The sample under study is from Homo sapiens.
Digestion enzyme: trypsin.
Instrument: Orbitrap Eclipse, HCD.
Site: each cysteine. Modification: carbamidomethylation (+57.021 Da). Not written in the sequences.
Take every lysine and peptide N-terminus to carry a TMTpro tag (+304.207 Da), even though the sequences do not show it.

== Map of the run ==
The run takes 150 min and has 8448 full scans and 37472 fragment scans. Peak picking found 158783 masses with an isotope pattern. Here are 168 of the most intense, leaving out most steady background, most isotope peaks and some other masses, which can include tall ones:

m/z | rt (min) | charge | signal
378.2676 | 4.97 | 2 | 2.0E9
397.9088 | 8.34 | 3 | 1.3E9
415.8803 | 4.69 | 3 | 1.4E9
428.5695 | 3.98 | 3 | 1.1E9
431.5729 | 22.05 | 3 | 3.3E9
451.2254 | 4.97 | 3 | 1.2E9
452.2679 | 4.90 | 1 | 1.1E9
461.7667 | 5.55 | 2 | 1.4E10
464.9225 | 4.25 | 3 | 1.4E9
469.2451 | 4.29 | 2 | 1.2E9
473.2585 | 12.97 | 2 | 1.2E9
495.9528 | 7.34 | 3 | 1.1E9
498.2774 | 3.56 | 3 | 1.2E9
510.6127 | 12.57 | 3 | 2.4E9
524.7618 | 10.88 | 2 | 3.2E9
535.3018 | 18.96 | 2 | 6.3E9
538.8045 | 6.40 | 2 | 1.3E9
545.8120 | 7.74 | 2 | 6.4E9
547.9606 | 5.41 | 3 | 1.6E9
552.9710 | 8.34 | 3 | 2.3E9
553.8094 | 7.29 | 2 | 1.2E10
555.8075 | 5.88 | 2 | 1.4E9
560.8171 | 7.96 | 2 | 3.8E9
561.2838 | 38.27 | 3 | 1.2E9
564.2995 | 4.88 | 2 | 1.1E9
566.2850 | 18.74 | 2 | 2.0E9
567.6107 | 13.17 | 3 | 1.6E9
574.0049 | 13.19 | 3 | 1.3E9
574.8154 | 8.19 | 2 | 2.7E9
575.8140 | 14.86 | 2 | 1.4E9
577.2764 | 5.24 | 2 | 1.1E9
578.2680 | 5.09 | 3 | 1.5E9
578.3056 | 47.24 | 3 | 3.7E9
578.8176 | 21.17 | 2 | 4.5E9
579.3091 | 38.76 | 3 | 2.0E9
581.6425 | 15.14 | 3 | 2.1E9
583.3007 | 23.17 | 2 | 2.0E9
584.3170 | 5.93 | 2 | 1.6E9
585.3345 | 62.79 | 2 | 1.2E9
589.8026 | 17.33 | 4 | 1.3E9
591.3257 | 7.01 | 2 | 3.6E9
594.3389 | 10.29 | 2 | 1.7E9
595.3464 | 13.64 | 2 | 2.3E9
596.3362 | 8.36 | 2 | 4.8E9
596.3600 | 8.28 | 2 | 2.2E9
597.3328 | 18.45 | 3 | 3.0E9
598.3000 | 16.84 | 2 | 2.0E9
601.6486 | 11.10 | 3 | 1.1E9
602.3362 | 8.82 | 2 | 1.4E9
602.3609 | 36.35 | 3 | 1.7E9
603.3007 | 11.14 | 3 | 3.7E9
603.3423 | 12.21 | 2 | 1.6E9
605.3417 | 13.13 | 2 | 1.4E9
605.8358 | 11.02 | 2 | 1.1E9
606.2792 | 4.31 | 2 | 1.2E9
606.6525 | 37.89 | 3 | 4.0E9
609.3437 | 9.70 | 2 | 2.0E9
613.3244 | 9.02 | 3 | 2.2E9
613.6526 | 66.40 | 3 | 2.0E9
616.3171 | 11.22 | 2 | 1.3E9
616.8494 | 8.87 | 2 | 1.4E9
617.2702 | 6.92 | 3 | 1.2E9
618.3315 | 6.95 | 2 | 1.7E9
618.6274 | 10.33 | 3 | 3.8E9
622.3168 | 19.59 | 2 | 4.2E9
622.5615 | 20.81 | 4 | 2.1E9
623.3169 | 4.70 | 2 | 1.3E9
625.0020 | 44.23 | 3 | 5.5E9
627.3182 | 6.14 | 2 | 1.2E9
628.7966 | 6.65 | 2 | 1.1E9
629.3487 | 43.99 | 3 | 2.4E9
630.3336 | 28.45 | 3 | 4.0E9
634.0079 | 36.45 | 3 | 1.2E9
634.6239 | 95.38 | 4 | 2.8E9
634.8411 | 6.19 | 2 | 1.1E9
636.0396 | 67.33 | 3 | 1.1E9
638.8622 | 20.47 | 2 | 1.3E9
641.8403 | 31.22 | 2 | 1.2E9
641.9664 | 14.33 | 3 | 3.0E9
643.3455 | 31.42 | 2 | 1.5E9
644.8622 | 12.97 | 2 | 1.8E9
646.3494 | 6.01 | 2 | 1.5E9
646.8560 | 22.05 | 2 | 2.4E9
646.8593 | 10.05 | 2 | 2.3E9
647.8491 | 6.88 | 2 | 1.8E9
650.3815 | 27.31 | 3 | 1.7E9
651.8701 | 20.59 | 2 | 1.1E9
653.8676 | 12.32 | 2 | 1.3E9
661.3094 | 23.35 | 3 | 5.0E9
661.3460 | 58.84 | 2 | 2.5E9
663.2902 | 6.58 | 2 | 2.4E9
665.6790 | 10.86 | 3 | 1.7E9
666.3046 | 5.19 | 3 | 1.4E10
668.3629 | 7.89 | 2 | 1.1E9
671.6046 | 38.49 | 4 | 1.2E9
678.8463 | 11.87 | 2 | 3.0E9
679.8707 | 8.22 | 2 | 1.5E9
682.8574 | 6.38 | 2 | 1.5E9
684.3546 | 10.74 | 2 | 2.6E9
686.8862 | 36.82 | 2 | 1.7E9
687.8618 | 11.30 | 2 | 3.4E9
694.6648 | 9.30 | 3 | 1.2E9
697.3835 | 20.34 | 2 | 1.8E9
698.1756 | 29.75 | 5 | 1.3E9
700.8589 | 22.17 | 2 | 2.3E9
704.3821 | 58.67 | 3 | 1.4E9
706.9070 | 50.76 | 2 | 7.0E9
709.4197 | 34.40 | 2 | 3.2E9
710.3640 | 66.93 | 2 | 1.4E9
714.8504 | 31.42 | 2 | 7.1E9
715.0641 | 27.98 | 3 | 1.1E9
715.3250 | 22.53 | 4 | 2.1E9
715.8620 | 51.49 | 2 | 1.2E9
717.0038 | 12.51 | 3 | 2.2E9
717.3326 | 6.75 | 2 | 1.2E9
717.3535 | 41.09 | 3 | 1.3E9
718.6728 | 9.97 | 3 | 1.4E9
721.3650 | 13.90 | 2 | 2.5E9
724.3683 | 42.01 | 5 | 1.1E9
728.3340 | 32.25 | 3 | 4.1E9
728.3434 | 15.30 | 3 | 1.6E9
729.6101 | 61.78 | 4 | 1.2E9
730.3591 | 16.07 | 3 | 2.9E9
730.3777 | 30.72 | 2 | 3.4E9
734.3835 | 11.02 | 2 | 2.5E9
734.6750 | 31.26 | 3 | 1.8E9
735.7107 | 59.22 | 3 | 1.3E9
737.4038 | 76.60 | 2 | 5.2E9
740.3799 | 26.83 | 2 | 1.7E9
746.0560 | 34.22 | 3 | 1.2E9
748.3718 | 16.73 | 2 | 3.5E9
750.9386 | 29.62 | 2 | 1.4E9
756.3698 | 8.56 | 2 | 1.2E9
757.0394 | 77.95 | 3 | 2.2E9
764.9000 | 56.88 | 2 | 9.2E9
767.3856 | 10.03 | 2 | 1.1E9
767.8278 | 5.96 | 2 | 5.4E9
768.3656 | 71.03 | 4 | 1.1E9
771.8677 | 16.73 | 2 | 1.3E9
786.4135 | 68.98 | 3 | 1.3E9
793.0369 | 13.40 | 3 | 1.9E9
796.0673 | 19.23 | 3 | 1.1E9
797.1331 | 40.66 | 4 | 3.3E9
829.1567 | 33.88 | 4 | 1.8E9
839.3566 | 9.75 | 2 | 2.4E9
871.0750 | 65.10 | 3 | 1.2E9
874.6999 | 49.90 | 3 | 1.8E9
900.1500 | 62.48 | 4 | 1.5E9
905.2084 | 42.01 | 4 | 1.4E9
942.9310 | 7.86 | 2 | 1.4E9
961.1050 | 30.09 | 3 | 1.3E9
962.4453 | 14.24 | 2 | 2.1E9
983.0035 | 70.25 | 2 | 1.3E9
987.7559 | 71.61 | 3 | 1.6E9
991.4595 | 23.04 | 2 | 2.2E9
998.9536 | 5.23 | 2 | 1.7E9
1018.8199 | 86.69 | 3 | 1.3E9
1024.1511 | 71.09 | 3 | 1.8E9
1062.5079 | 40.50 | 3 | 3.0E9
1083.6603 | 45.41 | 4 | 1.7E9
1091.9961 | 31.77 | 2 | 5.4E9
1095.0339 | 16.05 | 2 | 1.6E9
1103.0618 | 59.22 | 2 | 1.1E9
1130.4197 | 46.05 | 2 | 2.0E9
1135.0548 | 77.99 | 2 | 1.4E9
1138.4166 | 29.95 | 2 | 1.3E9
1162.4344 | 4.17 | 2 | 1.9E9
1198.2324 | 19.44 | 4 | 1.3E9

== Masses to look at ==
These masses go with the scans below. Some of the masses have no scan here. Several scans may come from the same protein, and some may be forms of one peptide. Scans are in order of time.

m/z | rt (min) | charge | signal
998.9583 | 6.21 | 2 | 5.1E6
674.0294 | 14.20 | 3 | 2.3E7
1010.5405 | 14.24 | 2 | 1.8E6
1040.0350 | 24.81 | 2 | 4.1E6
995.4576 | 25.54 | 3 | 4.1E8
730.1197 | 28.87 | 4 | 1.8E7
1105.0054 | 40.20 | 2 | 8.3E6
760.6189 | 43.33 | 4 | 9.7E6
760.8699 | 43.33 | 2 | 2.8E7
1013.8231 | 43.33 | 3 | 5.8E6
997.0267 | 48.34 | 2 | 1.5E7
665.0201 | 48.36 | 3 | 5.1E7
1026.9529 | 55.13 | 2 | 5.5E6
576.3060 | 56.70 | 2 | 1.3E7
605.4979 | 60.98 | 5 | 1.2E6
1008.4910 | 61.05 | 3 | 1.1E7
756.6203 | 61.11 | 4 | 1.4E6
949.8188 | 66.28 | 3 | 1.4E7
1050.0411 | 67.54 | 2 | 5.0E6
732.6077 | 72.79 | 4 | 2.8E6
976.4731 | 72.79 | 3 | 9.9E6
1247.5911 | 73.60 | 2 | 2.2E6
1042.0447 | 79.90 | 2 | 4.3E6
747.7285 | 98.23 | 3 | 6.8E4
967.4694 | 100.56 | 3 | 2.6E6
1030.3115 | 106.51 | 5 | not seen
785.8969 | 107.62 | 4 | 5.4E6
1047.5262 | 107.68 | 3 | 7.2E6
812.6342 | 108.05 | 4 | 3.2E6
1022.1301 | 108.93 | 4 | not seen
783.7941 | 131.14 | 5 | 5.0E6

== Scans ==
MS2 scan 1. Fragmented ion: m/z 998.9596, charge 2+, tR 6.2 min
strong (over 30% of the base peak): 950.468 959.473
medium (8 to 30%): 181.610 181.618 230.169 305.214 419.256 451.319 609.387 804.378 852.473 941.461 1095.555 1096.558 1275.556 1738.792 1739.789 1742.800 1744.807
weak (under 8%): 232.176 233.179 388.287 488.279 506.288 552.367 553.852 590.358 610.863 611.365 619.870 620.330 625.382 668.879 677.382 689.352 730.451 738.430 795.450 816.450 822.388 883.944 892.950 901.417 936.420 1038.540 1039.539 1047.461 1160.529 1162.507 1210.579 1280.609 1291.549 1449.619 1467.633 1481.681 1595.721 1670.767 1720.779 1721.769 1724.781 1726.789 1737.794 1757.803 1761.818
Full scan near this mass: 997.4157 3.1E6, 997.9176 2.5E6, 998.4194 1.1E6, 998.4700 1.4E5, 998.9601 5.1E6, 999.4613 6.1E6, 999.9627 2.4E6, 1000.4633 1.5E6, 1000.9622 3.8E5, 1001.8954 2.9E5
Candidate: NSNS[Phospho]DGGEGGEGTK
Estimated confidence: almost certain, 99%
Source protein: ADP-ribosylation factor GTPase-activating protein 1 (ARFGAP1, Q8N6T3)
Fragment assignments: y1 = 451.319; b1 = 419.256; b5-H3PO4 = 804.378; y9 isotope = 1096.558; y3 = 609.387; tag ion = 305.214; y6 = 852.473; y9 = 1095.555; b3 = 620.330; b4-H3PO4 = 689.352; y5 = 795.450; b8-H3PO4 = 1047.461; b2 = 506.288; y4 = 738.430; y2 = 552.367; y10 = 1210.579; b2-H2O = 488.279; y8 = 1038.540

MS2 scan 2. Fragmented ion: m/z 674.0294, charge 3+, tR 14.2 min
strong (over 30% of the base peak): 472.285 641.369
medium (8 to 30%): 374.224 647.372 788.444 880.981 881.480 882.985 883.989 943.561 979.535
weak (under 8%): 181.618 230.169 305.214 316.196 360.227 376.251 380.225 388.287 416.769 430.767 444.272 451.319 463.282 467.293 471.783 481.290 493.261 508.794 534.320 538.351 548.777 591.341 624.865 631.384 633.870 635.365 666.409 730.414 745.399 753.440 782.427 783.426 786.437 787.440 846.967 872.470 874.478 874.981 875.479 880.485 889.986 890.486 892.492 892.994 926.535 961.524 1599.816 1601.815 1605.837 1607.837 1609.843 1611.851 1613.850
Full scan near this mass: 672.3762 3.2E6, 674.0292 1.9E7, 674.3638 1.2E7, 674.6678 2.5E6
Candidate: ASAGRLT[Phospho]PESQSK
Estimated confidence: almost certain, 99%
Source protein: Synaptojanin-1 (SYNJ1, O43426)
Fragment assignments: b7-H3PO4^2 = 472.285; parent-H3PO4^3 = 641.369; y6 = 979.535; b5^2 = 374.224; b7-H3PO4 = 943.561; y4 = 753.440; y2 = 538.351; y1 = 451.319; b5-NH3 = 730.414; tag ion = 305.214; b1 = 376.251; b2 = 463.282; b6^2 = 430.767; y3 = 666.409; y6-H2O = 961.524; b3 = 534.320; b4 = 591.341

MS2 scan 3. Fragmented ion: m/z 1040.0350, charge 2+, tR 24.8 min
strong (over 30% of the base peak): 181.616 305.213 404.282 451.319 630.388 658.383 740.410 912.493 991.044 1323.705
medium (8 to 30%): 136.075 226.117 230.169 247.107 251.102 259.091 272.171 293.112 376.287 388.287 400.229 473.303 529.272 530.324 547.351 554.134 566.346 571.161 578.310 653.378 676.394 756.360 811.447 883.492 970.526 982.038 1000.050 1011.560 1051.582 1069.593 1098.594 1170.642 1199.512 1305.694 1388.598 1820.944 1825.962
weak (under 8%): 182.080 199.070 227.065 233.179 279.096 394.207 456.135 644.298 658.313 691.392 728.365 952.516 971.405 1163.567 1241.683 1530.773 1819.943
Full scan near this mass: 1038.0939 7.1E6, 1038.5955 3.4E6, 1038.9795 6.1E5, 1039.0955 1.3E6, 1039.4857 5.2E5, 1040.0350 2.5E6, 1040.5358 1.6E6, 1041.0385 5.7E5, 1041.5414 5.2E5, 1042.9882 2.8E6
Candidate: VS[Phospho]GQPQSVTASSDK
Estimated confidence: almost certain, 99%
Source protein: ADP-ribosylation factor GTPase-activating protein 1 (ARFGAP1, Q8N6T3)
Fragment assignments: b4-H3PO4 = 658.383; parent-H3PO4^2 = 991.044; y10 = 1323.705; y1 = 451.319; y6 = 912.493; y4 = 740.410; b1 = 404.282; tag ion = 305.213; b2-H3PO4 = 473.303; y5 = 811.447; y8 = 1098.594; b3-H3PO4 = 530.324; b6-H3PO4 = 883.492; y3 = 653.378; a1 = 376.287; y2 = 566.346; b7-H3PO4 = 970.526; b4 = 756.360; y10-H2O = 1305.694; y7 = 1011.560; b9-H3PO4 = 1170.642; b8-H3PO4 = 1069.593; int QP = 226.117; a4 = 728.365; b10-H3PO4 = 1241.683; b13-H3PO4 = 1530.773

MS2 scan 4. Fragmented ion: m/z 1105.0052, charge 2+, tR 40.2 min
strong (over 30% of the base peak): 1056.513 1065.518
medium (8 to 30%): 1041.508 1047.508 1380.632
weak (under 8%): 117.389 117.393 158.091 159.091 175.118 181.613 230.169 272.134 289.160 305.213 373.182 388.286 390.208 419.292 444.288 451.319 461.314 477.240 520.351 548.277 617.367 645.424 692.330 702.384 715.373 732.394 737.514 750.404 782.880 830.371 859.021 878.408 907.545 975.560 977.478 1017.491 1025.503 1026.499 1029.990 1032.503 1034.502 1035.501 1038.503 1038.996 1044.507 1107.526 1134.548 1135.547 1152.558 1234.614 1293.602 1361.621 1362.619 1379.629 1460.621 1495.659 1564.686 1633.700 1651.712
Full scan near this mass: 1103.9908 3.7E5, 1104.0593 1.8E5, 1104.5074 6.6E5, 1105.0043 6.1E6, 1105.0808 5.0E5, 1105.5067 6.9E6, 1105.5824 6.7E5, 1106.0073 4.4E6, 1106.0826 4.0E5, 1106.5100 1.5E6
Candidate: RSS[Phospho]DSWEVWGSASTNR
Estimated confidence: about even, 55%
Lower-ranked matches: RS[Phospho]SDSWEVWGSASTNR - about even, 45%
Source protein: ADP-ribosylation factor GTPase-activating protein 1 (ARFGAP1, Q8N6T3)
Fragment assignments under the best match: b4-H3PO4 = 732.394; y12 = 1379.629; y1 = 175.118; b3-H3PO4 = 617.367; b1 = 461.314; y9 = 977.478; y8 = 878.408; y7 = 692.330; y2-NH3 = 272.134; y2 = 289.160; Imm-W = 159.091; y4 = 477.240; b7-H3PO4 = 1134.548; a2 = 520.351; b4 = 830.371; tag ion = 305.213; y12-H2O = 1361.621; y5 = 548.277; y1-NH3 = 158.091; y3-NH3 = 373.182; y3 = 390.208

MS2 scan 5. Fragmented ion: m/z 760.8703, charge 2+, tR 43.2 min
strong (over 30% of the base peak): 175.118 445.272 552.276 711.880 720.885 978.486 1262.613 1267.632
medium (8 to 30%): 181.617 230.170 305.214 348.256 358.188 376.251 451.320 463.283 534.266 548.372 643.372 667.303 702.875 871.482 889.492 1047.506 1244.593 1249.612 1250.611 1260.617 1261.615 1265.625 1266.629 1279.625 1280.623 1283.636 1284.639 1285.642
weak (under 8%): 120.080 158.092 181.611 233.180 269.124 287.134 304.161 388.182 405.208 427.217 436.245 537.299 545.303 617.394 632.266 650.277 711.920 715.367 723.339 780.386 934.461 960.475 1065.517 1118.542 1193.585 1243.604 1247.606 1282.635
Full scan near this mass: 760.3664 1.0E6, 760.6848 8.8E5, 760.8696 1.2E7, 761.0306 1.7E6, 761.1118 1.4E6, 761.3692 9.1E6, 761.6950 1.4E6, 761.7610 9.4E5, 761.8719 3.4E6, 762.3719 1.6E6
Candidate: AS[Phospho]PTLDFTER
Estimated confidence: almost certain, 99%
Source protein: Synaptojanin-1 (SYNJ1, O43426)
Fragment assignments: y4 = 552.276; parent-H3PO4^2 = 711.880; y8 = 978.486; b2-H3PO4 = 445.272; y1 = 175.118; b1 = 376.251; b6-H3PO4 = 871.482; tag ion = 305.214; y5 = 667.303; y9-H3PO4 = 1047.506; a1 = 348.256; y4-H2O = 534.266; b4-H3PO4 = 643.372; y8-H2O = 960.475; y6 = 780.386; Imm-F = 120.080; int PTLD = 427.217; y3 = 405.208; y2-NH3 = 287.134; y2 = 304.161; y5-NH3 = 650.277; b4-H2O = 723.339; y1-NH3 = 158.092; y3-NH3 = 388.182

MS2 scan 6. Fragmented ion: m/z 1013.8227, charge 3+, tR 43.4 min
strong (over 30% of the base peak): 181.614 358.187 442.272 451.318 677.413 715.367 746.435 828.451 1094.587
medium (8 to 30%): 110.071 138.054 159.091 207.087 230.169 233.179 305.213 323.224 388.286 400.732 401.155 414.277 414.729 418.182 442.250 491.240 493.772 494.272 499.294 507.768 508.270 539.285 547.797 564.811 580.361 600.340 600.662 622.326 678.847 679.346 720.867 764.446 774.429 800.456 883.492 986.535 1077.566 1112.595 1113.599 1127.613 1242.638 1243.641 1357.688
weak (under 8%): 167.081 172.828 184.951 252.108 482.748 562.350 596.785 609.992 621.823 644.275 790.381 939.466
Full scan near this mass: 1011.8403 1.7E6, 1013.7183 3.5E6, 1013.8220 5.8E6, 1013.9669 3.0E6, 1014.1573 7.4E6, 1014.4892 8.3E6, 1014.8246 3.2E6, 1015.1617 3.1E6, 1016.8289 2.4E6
Candidate: HGTDLWIDNM[Oxidation]SSAVPNHS[Phospho]PEK
Estimated confidence: almost certain, 99%
Source protein: ADP-ribosylation factor GTPase-activating protein 2 (ARFGAP2, Q8N6H7)
Fragment assignments: y3 = 677.413; b4 = 715.367; b5 = 828.451; b1 = 442.272; y1 = 451.318; b4^2 = 358.187; y7-H3PO4 = 1094.587; y4-H3PO4 = 746.435; tag ion = 305.213; a1 = 414.277; y5-H3PO4^2 = 442.250; Imm-H = 110.071; Imm-W = 159.091; b5^2 = 414.729; b8 isotope = 1243.641; b7 = 1127.613; y7-H3PO4^2 = 547.797; y5-H3PO4 = 883.492; y2 = 580.361; b8 = 1242.638; b6^2 = 507.768; b3 = 600.340; b9^2 isotope = 679.346; y5^2 = 491.240; a5 = 800.456; b2 = 499.294; b9^2 = 678.847; int NH = 252.108; b8^2 = 621.823; y7^2 = 596.785; y2-H2O = 562.350

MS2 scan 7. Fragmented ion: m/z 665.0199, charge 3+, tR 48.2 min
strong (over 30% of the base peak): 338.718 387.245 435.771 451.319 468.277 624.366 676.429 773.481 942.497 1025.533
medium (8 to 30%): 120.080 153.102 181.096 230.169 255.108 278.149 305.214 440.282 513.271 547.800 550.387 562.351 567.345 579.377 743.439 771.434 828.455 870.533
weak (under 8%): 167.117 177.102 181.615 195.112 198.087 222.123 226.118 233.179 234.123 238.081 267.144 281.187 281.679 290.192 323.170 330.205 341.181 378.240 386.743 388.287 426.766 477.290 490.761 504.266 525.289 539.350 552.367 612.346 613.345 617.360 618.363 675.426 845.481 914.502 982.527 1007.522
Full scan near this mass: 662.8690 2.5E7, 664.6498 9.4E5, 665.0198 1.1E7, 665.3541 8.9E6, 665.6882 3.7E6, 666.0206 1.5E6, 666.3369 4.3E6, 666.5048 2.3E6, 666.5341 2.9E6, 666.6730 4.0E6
Candidate: YVGFGNT[Phospho]PPPQK
Estimated confidence: almost certain, 99%
Source protein: ADP-ribosylation factor GTPase-activating protein 1 (ARFGAP1, Q8N6T3)
Fragment assignments: y4^2 = 387.245; y3 = 676.429; y4 = 773.481; y1 = 451.319; y3^2 = 338.718; b1 = 468.277; b3 = 624.366; b7-H3PO4 = 1025.533; y5^2 = 435.771; b6 = 942.497; b2 = 567.345; b4 = 771.434; y2 = 579.377; b5 = 828.455; tag ion = 305.214; a1 = 440.282; Imm-F = 120.080; a4 = 743.439; y2-NH3 = 562.351; y5 = 870.533; y3-NH3^2 = 330.205; a2 = 539.350; int PP = 195.112; y6-H3PO4^2 = 477.290; int PP-CO = 167.117; int PQ = 226.118; int PPQ = 323.170; y2-NH3^2 = 281.679; a6 = 914.502; y2^2 = 290.192

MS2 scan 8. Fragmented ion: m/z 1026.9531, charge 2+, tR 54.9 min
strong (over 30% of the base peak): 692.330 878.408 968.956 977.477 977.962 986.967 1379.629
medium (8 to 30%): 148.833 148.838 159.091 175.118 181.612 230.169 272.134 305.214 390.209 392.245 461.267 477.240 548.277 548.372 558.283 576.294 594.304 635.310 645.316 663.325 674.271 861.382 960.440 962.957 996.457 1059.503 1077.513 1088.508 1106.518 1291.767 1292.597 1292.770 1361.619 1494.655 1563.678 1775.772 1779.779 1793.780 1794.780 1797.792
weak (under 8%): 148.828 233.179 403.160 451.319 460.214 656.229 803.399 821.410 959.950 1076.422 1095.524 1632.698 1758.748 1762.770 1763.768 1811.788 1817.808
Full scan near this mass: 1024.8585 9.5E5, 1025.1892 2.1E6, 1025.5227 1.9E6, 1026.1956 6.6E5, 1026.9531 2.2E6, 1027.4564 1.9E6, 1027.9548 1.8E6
Candidate: SS[Phospho]DSWEVWGSASTNR
Estimated confidence: highly likely, 90%
Lower-ranked matches: SSDS[Phospho]WEVWGSASTNR - less likely, 10%
Source protein: ADP-ribosylation factor GTPase-activating protein 1 (ARFGAP1, Q8N6T3)
Fragment assignments under the best match: y12 = 1379.629; parent-H3PO4^2 = 977.962; y8 = 878.408; y9 = 977.477; y7 = 692.330; y1 = 175.118; b3-H3PO4 = 576.294; y10 = 1106.518; y11 = 1292.597; tag ion = 305.214; b2-H3PO4 = 461.267; y4 = 477.240; b1 = 392.245; Imm-W = 159.091; y2-NH3 = 272.134; y12-H2O = 1361.619; y5 = 548.277; y13 = 1494.655; b7-H3PO4 = 1077.513; b4-H3PO4 = 663.325; y6 = 635.310; y8-NH3 = 861.382; b3 = 674.271; y10-H2O = 1088.508; y3 = 390.209; y14-H3PO4 = 1563.678; b6 = 1076.422; y4-NH3 = 460.214; int SWE = 403.160

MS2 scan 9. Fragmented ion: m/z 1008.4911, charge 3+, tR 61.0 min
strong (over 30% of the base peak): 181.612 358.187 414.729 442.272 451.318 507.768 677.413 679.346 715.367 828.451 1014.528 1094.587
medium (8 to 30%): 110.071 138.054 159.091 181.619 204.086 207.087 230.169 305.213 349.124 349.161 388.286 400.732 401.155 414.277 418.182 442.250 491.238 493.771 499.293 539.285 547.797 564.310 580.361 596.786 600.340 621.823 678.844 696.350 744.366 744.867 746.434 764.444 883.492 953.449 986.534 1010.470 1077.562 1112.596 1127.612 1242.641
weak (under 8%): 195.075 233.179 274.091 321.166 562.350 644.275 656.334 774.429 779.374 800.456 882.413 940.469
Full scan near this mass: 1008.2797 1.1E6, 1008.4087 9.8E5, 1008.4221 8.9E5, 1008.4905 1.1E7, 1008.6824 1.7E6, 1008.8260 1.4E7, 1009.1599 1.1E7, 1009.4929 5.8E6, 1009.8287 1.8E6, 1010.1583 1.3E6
Against scan 6, the neutral mass is about 15.99 Da lighter. Shared peaks include scan 6's b8, b8^2, b9^2, y1, y2, y3, y5^2 and y7^2.
Candidate: HGTDLWIDNMSSAVPNHS[Phospho]PEK
Estimated confidence: almost certain, 99%
Source protein: ADP-ribosylation factor GTPase-activating protein 2 (ARFGAP2, Q8N6H7)
Fragment assignments: y3 = 677.413; b4 = 715.367; y1 = 451.318; b5 = 828.451; b4^2 = 358.187; b6^2 = 507.768; y7-H3PO4 = 1094.587; b5^2 = 414.729; b6 = 1014.528; b1 = 442.272; b9^2 isotope = 679.346; b8^2 = 621.823; Imm-W = 159.091; b9^2 = 678.844; y4-H3PO4 = 746.434; y2 = 580.361; y5-H3PO4 = 883.492; y7-H3PO4^2 = 547.797; tag ion = 305.213; y5-H3PO4^2 = 442.250; b10^2 isotope = 744.867; Imm-H = 110.071; a1 = 414.277; b8 = 1242.641; b7 = 1127.612; a6 = 986.534; b7^2 = 564.310; b10^2 = 744.366; b2 = 499.293; b3 = 600.340; int PNH = 349.161; y5^2 = 491.238; y7^2 = 596.786; a5 = 800.456; y13-H2O^2 = 882.413; b11-NH3^2 = 779.374; y2-H2O = 562.350

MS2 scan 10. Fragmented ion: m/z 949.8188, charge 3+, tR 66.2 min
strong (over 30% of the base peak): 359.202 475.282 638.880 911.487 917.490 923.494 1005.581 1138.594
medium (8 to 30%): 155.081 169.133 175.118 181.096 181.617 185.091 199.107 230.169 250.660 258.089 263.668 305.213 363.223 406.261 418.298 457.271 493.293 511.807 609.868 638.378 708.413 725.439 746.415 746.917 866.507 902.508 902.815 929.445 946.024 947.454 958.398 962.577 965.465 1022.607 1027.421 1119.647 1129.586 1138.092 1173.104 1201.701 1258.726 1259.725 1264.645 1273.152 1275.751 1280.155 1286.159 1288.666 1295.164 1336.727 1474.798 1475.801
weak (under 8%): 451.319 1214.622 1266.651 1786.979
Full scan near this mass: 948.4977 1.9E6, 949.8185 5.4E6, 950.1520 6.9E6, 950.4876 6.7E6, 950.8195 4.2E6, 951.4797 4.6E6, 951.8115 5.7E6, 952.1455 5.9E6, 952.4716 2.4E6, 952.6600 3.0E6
Candidate: TS[Phospho]PCQSPTISEGPVPSLPIRPSR
Estimated confidence: almost certain, 98%
Source protein: Synaptojanin-1 (SYNJ1, O43426)
Fragment assignments: b2-H3PO4 = 475.282; y9-NH3 = 1005.581; y12^2 isotope = 638.880; y3 = 359.202; y12^2 = 638.378; y9^2 = 511.807; y6-NH3 = 708.413; y9 = 1022.607; y1 = 175.118; y12-NH3 isotope = 1259.725; y21^2 = 1138.092; tag ion = 305.213; y6 = 725.439; b6-H2O = 1027.421; y12 = 1275.751; y21-NH3^2 = 1129.586; y12-NH3 = 1258.726; b1 = 406.261; y6^2 = 363.223; y14-NH3 isotope = 1475.801; y14^2 isotope = 746.917; y11-NH3 = 1201.701; b5 = 958.398; y14^2 = 746.415; b6-H3PO4 = 947.454; y14-NH3 = 1474.798; y11^2 = 609.868

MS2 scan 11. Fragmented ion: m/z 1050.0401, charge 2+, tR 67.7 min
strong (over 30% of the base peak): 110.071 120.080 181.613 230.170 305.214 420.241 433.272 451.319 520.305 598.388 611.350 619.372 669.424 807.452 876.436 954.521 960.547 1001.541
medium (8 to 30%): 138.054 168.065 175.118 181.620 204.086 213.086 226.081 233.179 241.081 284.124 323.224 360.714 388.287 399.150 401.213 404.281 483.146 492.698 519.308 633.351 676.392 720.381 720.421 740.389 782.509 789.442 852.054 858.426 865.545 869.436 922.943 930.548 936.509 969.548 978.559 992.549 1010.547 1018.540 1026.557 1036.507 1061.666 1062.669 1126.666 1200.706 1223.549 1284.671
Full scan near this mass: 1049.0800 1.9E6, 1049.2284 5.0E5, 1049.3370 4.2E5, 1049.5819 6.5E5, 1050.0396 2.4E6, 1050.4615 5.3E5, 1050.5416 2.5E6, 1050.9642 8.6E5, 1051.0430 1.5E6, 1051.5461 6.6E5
Candidate: DVNSSS[Phospho]PVM[Oxidation]LAFK
Estimated confidence: about even, 55%
Lower-ranked matches: DVNSS[Phospho]SPVM[Oxidation]LAFK - about even, 40%
Source protein: Translin-associated protein X (TSNAX, Q99598)
Fragment assignments under the best match: y1 = 451.319; b1 = 420.241; b6-H3PO4 = 876.436; tag ion = 305.214; Imm-F = 120.080; y2 = 598.388; y3 = 669.424; b3 = 633.351; y5-CH4SO = 865.545; b2 = 519.308; b4 = 720.381; y7-CH4SO = 1061.666; y4 = 782.509

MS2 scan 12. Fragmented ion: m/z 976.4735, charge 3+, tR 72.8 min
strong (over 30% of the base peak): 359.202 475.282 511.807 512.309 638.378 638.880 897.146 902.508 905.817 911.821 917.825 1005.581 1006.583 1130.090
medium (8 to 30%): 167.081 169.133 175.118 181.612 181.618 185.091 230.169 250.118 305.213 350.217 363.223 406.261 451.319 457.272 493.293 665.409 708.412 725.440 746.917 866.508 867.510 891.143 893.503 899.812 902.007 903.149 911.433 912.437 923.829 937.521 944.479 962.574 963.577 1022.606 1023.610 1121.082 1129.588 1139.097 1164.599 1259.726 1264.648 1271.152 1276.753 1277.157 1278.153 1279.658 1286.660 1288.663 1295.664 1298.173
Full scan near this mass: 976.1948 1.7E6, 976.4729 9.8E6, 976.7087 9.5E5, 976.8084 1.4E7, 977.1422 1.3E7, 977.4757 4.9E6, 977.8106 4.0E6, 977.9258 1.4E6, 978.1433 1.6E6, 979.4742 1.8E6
Compared with scan 10, this peptide measures about 79.96 Da heavier. Recurring here: scan 10's b1, y1, y3, y6, y6^2, y9, y9^2 and y12^2.
Candidate: TS[Phospho]PCQS[Phospho]PTISEGPVPSLPIRPSR
Estimated confidence: highly likely, 85%
Source protein: Synaptojanin-1 (SYNJ1, O43426)
Fragment assignments: b2-H3PO4 = 475.282; y9^2 isotope = 512.309; y12^2 isotope = 638.880; y9^2 = 511.807; y3 = 359.202; y12^2 = 638.378; y9-NH3 isotope = 1006.583; y9-NH3 = 1005.581; y17^2 = 902.007; y6-NH3 = 708.412; y6^2 = 363.223; y1 = 175.118; y9 isotope = 1023.610; b1 = 406.261; y9 = 1022.606; y6 = 725.440; tag ion = 305.213

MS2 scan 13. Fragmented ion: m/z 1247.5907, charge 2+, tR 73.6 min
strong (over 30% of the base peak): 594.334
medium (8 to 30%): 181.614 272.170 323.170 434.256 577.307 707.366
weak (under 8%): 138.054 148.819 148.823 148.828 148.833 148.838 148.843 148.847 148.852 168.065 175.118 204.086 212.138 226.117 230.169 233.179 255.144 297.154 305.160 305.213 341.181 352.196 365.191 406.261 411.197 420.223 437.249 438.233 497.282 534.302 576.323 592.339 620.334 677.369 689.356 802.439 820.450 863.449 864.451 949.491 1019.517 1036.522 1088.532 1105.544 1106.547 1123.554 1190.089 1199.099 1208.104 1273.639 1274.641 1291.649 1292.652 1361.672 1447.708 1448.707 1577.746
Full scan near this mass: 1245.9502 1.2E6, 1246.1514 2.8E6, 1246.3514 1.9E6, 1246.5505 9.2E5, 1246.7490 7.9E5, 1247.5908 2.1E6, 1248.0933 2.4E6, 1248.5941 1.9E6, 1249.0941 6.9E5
Candidate: EWSLESSPAQNWT[Phospho]PPQPR
Estimated confidence: more likely than not, 80%
Lower-ranked matches: EWSLESS[Phospho]PAQNWTPPQPR - less likely, 15%
Source protein: ADP-ribosylation factor GTPase-activating protein 1 (ARFGAP1, Q8N6T3)
Fragment assignments under the best match: y5 = 594.334; b1 = 434.256; y5-NH3 = 577.307; y2 = 272.170; b3 = 707.366; int PPQ = 323.170; b2 = 620.334; b5 = 949.491; y2-NH3 = 255.144; a1 = 406.261; b4 = 820.450; b7-H2O isotope = 1106.547; y4 = 497.282; tag ion = 305.213; b7-H2O = 1105.544; b9-H2O = 1273.639; int PQ = 226.117; y13-H3PO4 isotope = 1448.707; b6 = 1036.522; y1 = 175.118; b7 = 1123.554; b9 isotope = 1292.652; a2 = 592.339; y13-H3PO4 = 1447.708; b3-H2O = 689.356; b9 = 1291.649; y6-H3PO4 = 677.369; b4-H2O = 802.439; int PAQ = 297.154; int PPQP = 420.223; int PAQN = 411.197; y7-H3PO4 = 863.449

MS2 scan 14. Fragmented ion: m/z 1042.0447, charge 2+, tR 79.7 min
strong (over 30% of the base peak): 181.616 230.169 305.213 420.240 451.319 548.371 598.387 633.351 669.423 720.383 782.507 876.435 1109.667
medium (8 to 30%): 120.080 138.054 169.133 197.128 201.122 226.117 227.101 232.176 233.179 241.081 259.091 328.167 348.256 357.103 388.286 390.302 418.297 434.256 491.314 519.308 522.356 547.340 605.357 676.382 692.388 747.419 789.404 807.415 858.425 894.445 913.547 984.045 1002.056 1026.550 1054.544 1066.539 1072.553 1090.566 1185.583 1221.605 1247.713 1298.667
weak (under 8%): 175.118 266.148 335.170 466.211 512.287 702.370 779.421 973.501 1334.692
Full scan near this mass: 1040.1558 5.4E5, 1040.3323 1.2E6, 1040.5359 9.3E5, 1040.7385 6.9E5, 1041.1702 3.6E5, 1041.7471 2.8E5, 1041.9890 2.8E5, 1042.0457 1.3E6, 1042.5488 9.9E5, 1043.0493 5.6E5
Candidate: DVNSSS[Phospho]PVMLAFK
Estimated confidence: almost certain, 98%
Source protein: Translin-associated protein X (TSNAX, Q99598)
Fragment assignments: b1 = 420.240; y1 = 451.319; b6-H3PO4 = 876.435; y2 = 598.387; y3 = 669.423; tag ion = 305.213; b3 = 633.351; b4 = 720.383; y7 = 1109.667; y4 = 782.507; y5 = 913.547; b2 = 519.308; Imm-F = 120.080; a4 = 692.388; b5 = 807.415; b5-H2O = 789.404; int PVM = 328.167; int PV = 197.128; int PV-CO = 169.133; a3 = 605.357; b8-H3PO4 = 1072.553; a2 = 491.314; a5 = 779.421; b4-H2O = 702.370; int PVMLA = 512.287

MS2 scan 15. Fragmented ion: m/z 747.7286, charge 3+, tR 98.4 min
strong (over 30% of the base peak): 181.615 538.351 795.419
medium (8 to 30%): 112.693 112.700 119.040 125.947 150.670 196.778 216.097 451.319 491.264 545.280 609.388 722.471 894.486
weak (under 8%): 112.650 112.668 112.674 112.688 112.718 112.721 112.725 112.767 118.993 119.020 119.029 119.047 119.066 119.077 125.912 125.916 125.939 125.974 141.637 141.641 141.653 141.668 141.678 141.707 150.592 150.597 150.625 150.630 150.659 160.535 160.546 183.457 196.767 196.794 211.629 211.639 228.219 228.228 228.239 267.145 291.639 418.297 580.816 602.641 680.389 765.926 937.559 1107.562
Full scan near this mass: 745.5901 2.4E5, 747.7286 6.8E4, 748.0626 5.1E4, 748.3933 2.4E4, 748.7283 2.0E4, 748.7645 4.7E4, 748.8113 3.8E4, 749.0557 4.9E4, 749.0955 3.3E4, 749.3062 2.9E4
Candidate: IFDDVSS[Phospho]GVSQLASK
Estimated confidence: more likely than not, 75%
Lower-ranked matches: IFDDVS[Phospho]SGVSQLASK - less likely, 20%; IFDDVSSGVS[Phospho]QLASK - less likely, 5%
Source protein: ADP-ribosylation factor GTPase-activating protein 1 (ARFGAP1, Q8N6T3)
Fragment assignments under the best match: b4 = 795.419; y2 = 538.351; b5 = 894.486; y3 = 609.388; y1 = 451.319; y4 = 722.471; y6 = 937.559; b3 = 680.389; b8-H3PO4 = 1107.562; b1 = 418.297

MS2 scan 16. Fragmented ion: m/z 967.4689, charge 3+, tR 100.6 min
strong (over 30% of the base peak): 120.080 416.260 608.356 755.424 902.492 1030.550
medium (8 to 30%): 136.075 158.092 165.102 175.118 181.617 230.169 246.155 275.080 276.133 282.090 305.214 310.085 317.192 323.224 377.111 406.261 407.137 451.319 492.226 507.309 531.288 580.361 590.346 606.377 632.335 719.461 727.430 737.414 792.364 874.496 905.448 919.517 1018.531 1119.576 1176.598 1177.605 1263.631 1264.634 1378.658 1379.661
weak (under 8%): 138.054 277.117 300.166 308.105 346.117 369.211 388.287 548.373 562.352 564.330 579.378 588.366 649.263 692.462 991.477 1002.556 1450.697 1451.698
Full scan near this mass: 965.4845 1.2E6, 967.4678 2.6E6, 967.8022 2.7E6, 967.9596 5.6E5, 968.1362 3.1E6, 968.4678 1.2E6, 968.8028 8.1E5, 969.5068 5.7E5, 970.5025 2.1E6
Candidate: TTTFFQFCNADSGTLLCTDVAAR
Estimated confidence: almost certain, 99%
Source protein: ATP-dependent RNA helicase DDX18 (DDX18, Q9NVP1)
Fragment assignments: Imm-F = 120.080; b4 = 755.424; y4 = 416.260; b3 = 608.356; b5 = 902.492; b6 = 1030.550; y1 = 175.118; y7 = 792.364; y8 = 905.448; y12 isotope = 1264.634; b3-H2O = 590.346; b1 = 406.261; y3 = 317.192; a4 = 727.430; int FQ = 276.133; b4-H2O = 737.414; y12 = 1263.631; y13 isotope = 1379.661; tag ion = 305.214; b2 = 507.309; y11 = 1176.598; y9 = 1018.531; y6 = 632.335; int CN = 275.080; a3 = 580.361; y2 = 246.155; y13 = 1378.658; int CTD = 377.111; y5 = 531.288; y1-NH3 = 158.092; a5 = 874.496; y10 = 1119.576; int CNA = 346.117; b9 = 1451.698; parent^2 = 1450.697; int FC = 308.105; a6 = 1002.556; y3-NH3 = 300.166

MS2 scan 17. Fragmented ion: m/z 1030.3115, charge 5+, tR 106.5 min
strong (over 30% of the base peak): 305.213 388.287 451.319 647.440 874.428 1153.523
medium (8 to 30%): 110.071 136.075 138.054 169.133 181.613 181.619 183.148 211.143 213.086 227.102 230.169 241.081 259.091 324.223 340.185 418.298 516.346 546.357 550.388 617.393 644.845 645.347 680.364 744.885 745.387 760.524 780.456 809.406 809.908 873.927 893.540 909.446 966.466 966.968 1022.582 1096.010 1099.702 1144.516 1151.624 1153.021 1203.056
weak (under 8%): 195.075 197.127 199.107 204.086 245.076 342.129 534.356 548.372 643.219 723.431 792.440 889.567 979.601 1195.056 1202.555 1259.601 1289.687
Candidate: LQAYLEEHAEEEANEEDVLGDET[Phospho]EEEETKPIELPVK
Estimated confidence: about even, 50%
Lower-ranked matches: LQAYLEEHAEEEANEEDVLGDETEEEET[Phospho]KPIELPVK - about even, 50%
Source protein: SAP domain-containing ribonucleoprotein (SARNP, P82979)
Fragment assignments under the best match: y3 = 647.440; y1 = 451.319; b17^2 isotope = 1153.523; tag ion = 305.213; b12^2 isotope = 874.428; b11^2 isotope = 809.908; b10^2 isotope = 745.387; b17^2 = 1153.021; b12^2 = 873.927; b7 = 1151.624; b9^2 = 680.364; b10^2 = 744.885; y7 = 1099.702; int PIE = 340.185; int PI-CO = 183.148; b13^2 = 909.446; b11^2 = 809.406; y2 = 550.388; b14^2 isotope = 966.968; y3^2 = 324.223; b1 = 418.298; int PI = 211.143; b8^2 isotope = 645.347; b17-NH3^2 = 1144.516; y4 = 760.524; b3 = 617.393; int PV-CO = 169.133; int EE-H2O = 241.081; b8^2 = 644.845; Imm-H = 110.071; b2 = 546.357; b14^2 = 966.466; b6 = 1022.582; b4 = 780.456; Imm-Y = 136.075; int EE = 259.091; b5 = 893.540; int TK-H2O = 516.346; y5 = 889.567; int TK = 534.356; int ED = 245.076; b18^2 = 1202.555; int EETK = 792.440; int PV = 197.127

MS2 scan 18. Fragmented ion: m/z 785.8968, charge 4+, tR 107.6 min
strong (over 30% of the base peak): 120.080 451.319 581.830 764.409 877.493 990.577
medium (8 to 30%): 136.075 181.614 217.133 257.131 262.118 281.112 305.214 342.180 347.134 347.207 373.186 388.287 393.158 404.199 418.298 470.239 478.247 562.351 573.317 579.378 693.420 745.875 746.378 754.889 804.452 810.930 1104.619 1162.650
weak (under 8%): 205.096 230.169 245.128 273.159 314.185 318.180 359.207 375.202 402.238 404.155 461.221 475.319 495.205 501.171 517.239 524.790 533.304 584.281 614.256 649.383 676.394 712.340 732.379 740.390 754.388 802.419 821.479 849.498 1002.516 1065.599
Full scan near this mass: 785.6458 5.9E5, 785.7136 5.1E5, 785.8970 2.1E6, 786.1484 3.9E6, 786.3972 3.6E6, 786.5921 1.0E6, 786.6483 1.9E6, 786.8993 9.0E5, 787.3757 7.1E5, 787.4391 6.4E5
Candidate: LGSSDILNYS[Phospho]GNLMEPPFQNQK
Estimated confidence: almost certain, 98%
Source protein: Thioredoxin domain-containing protein 9 (TXNDC9, O14530)
Fragment assignments: b5 = 764.409; y7^2 = 581.830; b6 = 877.493; y1 = 451.319; b7 = 990.577; Imm-F = 120.080; y3 = 693.420; b8 = 1104.619; int PPFQ = 470.239; b3 = 562.351; y2 = 579.378; int PF-CO = 217.133; b1 = 418.298; y7-NH3^2 = 573.317; y7 = 1162.650; tag ion = 305.214; Imm-Y = 136.075; y4-NH3 = 804.452; int PFQ = 373.186; int PPF = 342.180; y6^2 = 533.304; int PF = 245.128; b2 = 475.319; y4 = 821.479; y3-NH3 = 676.394; a6 = 849.498; y6 = 1065.599; int PPFQN = 584.281; y6-NH3^2 = 524.790; b4 = 649.383; int PPFQNQ = 712.340

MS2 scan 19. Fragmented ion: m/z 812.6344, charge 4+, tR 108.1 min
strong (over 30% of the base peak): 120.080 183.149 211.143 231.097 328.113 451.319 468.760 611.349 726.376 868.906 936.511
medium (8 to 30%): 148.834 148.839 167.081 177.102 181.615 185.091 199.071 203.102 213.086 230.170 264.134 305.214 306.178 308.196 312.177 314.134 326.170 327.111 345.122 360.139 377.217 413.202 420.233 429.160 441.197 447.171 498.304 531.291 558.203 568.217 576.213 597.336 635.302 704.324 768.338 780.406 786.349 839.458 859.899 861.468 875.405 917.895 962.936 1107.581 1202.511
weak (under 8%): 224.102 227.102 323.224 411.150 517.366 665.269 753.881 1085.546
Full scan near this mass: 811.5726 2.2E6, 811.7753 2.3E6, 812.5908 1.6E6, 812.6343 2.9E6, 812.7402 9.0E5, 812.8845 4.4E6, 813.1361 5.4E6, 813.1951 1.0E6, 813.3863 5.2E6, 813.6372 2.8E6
Candidate: no reliable match

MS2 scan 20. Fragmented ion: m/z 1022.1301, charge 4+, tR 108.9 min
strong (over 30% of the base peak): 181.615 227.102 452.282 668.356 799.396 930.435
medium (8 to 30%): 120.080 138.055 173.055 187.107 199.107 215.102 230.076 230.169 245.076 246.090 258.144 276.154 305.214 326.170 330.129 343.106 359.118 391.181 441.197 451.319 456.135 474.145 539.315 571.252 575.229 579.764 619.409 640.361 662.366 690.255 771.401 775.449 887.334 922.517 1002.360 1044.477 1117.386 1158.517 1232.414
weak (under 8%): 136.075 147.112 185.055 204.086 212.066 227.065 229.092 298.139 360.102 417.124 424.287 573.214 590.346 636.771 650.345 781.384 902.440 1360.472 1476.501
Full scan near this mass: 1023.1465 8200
Candidate: no peptide assigned

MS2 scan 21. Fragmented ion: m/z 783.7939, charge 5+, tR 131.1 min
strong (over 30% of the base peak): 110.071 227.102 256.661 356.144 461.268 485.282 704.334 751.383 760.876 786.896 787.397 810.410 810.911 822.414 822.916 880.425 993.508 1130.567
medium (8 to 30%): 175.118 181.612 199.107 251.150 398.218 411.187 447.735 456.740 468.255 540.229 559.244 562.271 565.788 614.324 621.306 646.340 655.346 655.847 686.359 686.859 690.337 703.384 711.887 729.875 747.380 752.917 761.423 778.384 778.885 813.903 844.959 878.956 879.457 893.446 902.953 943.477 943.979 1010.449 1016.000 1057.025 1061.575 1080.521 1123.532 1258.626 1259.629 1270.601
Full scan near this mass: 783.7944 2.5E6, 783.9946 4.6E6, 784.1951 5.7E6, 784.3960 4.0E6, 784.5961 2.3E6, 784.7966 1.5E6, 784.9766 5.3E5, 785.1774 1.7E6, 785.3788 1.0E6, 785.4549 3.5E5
Candidate: SS[Phospho]PPEQIFHLVPSPEELANSLQHLEHEPVNR
Estimated confidence: about even, 50%
Lower-ranked matches: S[Phospho]SPPEQIFHLVPSPEELANSLQHLEHEPVNR - about even, 45%
Source protein: SH2B adapter protein 3 (SH2B3, Q9UQQ2)
Fragment assignments under the best match: y4 = 485.282; b11^2 isotope = 810.911; b2-H3PO4 = 461.268; b11^2 = 810.410; b9^2 = 704.334; y14^2 isotope = 822.916; b10^2 = 760.876; y7 = 880.425; y14^2 = 822.414; y13^2 isotope = 787.397; int PEE = 356.144; y9 = 1130.567; y8 = 993.508; int PE = 227.102; y6 = 751.383; Imm-H = 110.071; y13^2 = 786.896; b13-H2O^2 = 893.446; b11-H3PO4^2 = 761.423; y5 = 614.324; y15^2 isotope = 879.457; y9^2 = 565.788; b10-H3PO4^2 = 711.887; int PE-CO = 199.107; b9-H3PO4^2 isotope = 655.847; y12^2 = 729.875; b9-H3PO4^2 = 655.346; y16^2 isotope = 943.979; int HL = 251.150; b8 = 1270.601; y15^2 = 878.956; y10-NH3^2 = 621.306; y1 = 175.118; int IFH = 398.218; y10 isotope = 1259.629; y10 = 1258.626; y13-NH3^2 isotope = 778.885; y14-NH3^2 = 813.903; y16^2 = 943.477; int PSPE = 411.187; int PSPEE = 540.229; y4-NH3 = 468.255; y13-NH3^2 = 778.384; b7 = 1123.532; y11^2 isotope = 686.859; b2 = 559.244; y11^2 = 686.359; b6 = 1010.449

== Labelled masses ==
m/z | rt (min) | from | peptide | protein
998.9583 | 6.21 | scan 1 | NSNS[Phospho]DGGEGGEGTK | ARFGAP1
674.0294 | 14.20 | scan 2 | ASAGRLT[Phospho]PESQSK | SYNJ1
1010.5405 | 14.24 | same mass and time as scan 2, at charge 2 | ASAGRLT[Phospho]PESQSK | SYNJ1
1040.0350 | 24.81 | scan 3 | VS[Phospho]GQPQSVTASSDK | ARFGAP1
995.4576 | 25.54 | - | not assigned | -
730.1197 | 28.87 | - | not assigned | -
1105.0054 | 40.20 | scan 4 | RSS[Phospho]DSWEVWGSASTNR (site uncertain) | ARFGAP1
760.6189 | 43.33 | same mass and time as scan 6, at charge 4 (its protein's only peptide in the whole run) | HGTDLWIDNM[Oxidation]SSAVPNHS[Phospho]PEK | ARFGAP2 (rests on one peptide)
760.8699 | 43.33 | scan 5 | AS[Phospho]PTLDFTER | SYNJ1
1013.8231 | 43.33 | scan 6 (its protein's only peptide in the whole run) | HGTDLWIDNM[Oxidation]SSAVPNHS[Phospho]PEK | ARFGAP2 (rests on one peptide)
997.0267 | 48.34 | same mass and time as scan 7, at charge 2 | YVGFGNT[Phospho]PPPQK | ARFGAP1
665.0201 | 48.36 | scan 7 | YVGFGNT[Phospho]PPPQK | ARFGAP1
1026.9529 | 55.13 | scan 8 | SS[Phospho]DSWEVWGSASTNR (site uncertain) | ARFGAP1
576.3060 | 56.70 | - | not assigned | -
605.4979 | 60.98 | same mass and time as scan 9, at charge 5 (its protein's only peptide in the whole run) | HGTDLWIDNMSSAVPNHS[Phospho]PEK | ARFGAP2 (rests on one peptide)
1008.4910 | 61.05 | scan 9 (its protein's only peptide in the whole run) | HGTDLWIDNMSSAVPNHS[Phospho]PEK | ARFGAP2 (rests on one peptide)
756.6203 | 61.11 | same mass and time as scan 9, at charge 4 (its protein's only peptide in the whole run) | HGTDLWIDNMSSAVPNHS[Phospho]PEK | ARFGAP2 (rests on one peptide)
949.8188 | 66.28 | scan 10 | TS[Phospho]PCQSPTISEGPVPSLPIRPSR | SYNJ1
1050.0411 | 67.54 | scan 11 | DVNSSS[Phospho]PVM[Oxidation]LAFK (site uncertain) | TSNAX
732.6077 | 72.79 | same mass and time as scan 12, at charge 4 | TS[Phospho]PCQS[Phospho]PTISEGPVPSLPIRPSR | SYNJ1
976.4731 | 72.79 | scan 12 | TS[Phospho]PCQS[Phospho]PTISEGPVPSLPIRPSR | SYNJ1
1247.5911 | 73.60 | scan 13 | EWSLESSPAQNWT[Phospho]PPQPR (site uncertain) | ARFGAP1
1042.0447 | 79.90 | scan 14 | DVNSSS[Phospho]PVMLAFK | TSNAX
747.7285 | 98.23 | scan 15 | IFDDVSS[Phospho]GVSQLASK (site uncertain) | ARFGAP1
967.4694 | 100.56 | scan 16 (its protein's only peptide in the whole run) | TTTFFQFCNADSGTLLCTDVAAR | DDX18 (rests on one peptide)
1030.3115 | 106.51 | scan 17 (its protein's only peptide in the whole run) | LQAYLEEHAEEEANEEDVLGDET[Phospho]EEEETKPIELPVK (site uncertain) | SARNP (rests on one peptide)
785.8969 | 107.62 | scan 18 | LGSSDILNYS[Phospho]GNLMEPPFQNQK | TXNDC9
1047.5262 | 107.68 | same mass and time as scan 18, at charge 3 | LGSSDILNYS[Phospho]GNLMEPPFQNQK | TXNDC9
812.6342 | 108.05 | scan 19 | not assigned | -
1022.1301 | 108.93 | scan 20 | not assigned | -
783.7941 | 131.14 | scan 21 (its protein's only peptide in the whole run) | SS[Phospho]PPEQIFHLVPSPEELANSLQHLEHEPVNR (site uncertain) | SH2B3 (rests on one peptide)

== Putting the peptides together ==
- Scans 1, 3, 4, 7, 8, 13 and 15: 7 peptides of ADP-ribosylation factor GTPase-activating protein 1 (ARFGAP1, Q8N6T3). These scans cover residues 123-140, 149-162, 183-194, 264-278 and 359-388 of its 406 residues.
- Scans 2, 5, 10 and 12: 3 peptides of Synaptojanin-1 (SYNJ1, O43426). These scans cover residues 1048-1070, 1214-1226 and 1564-1573 of its 1573 residues.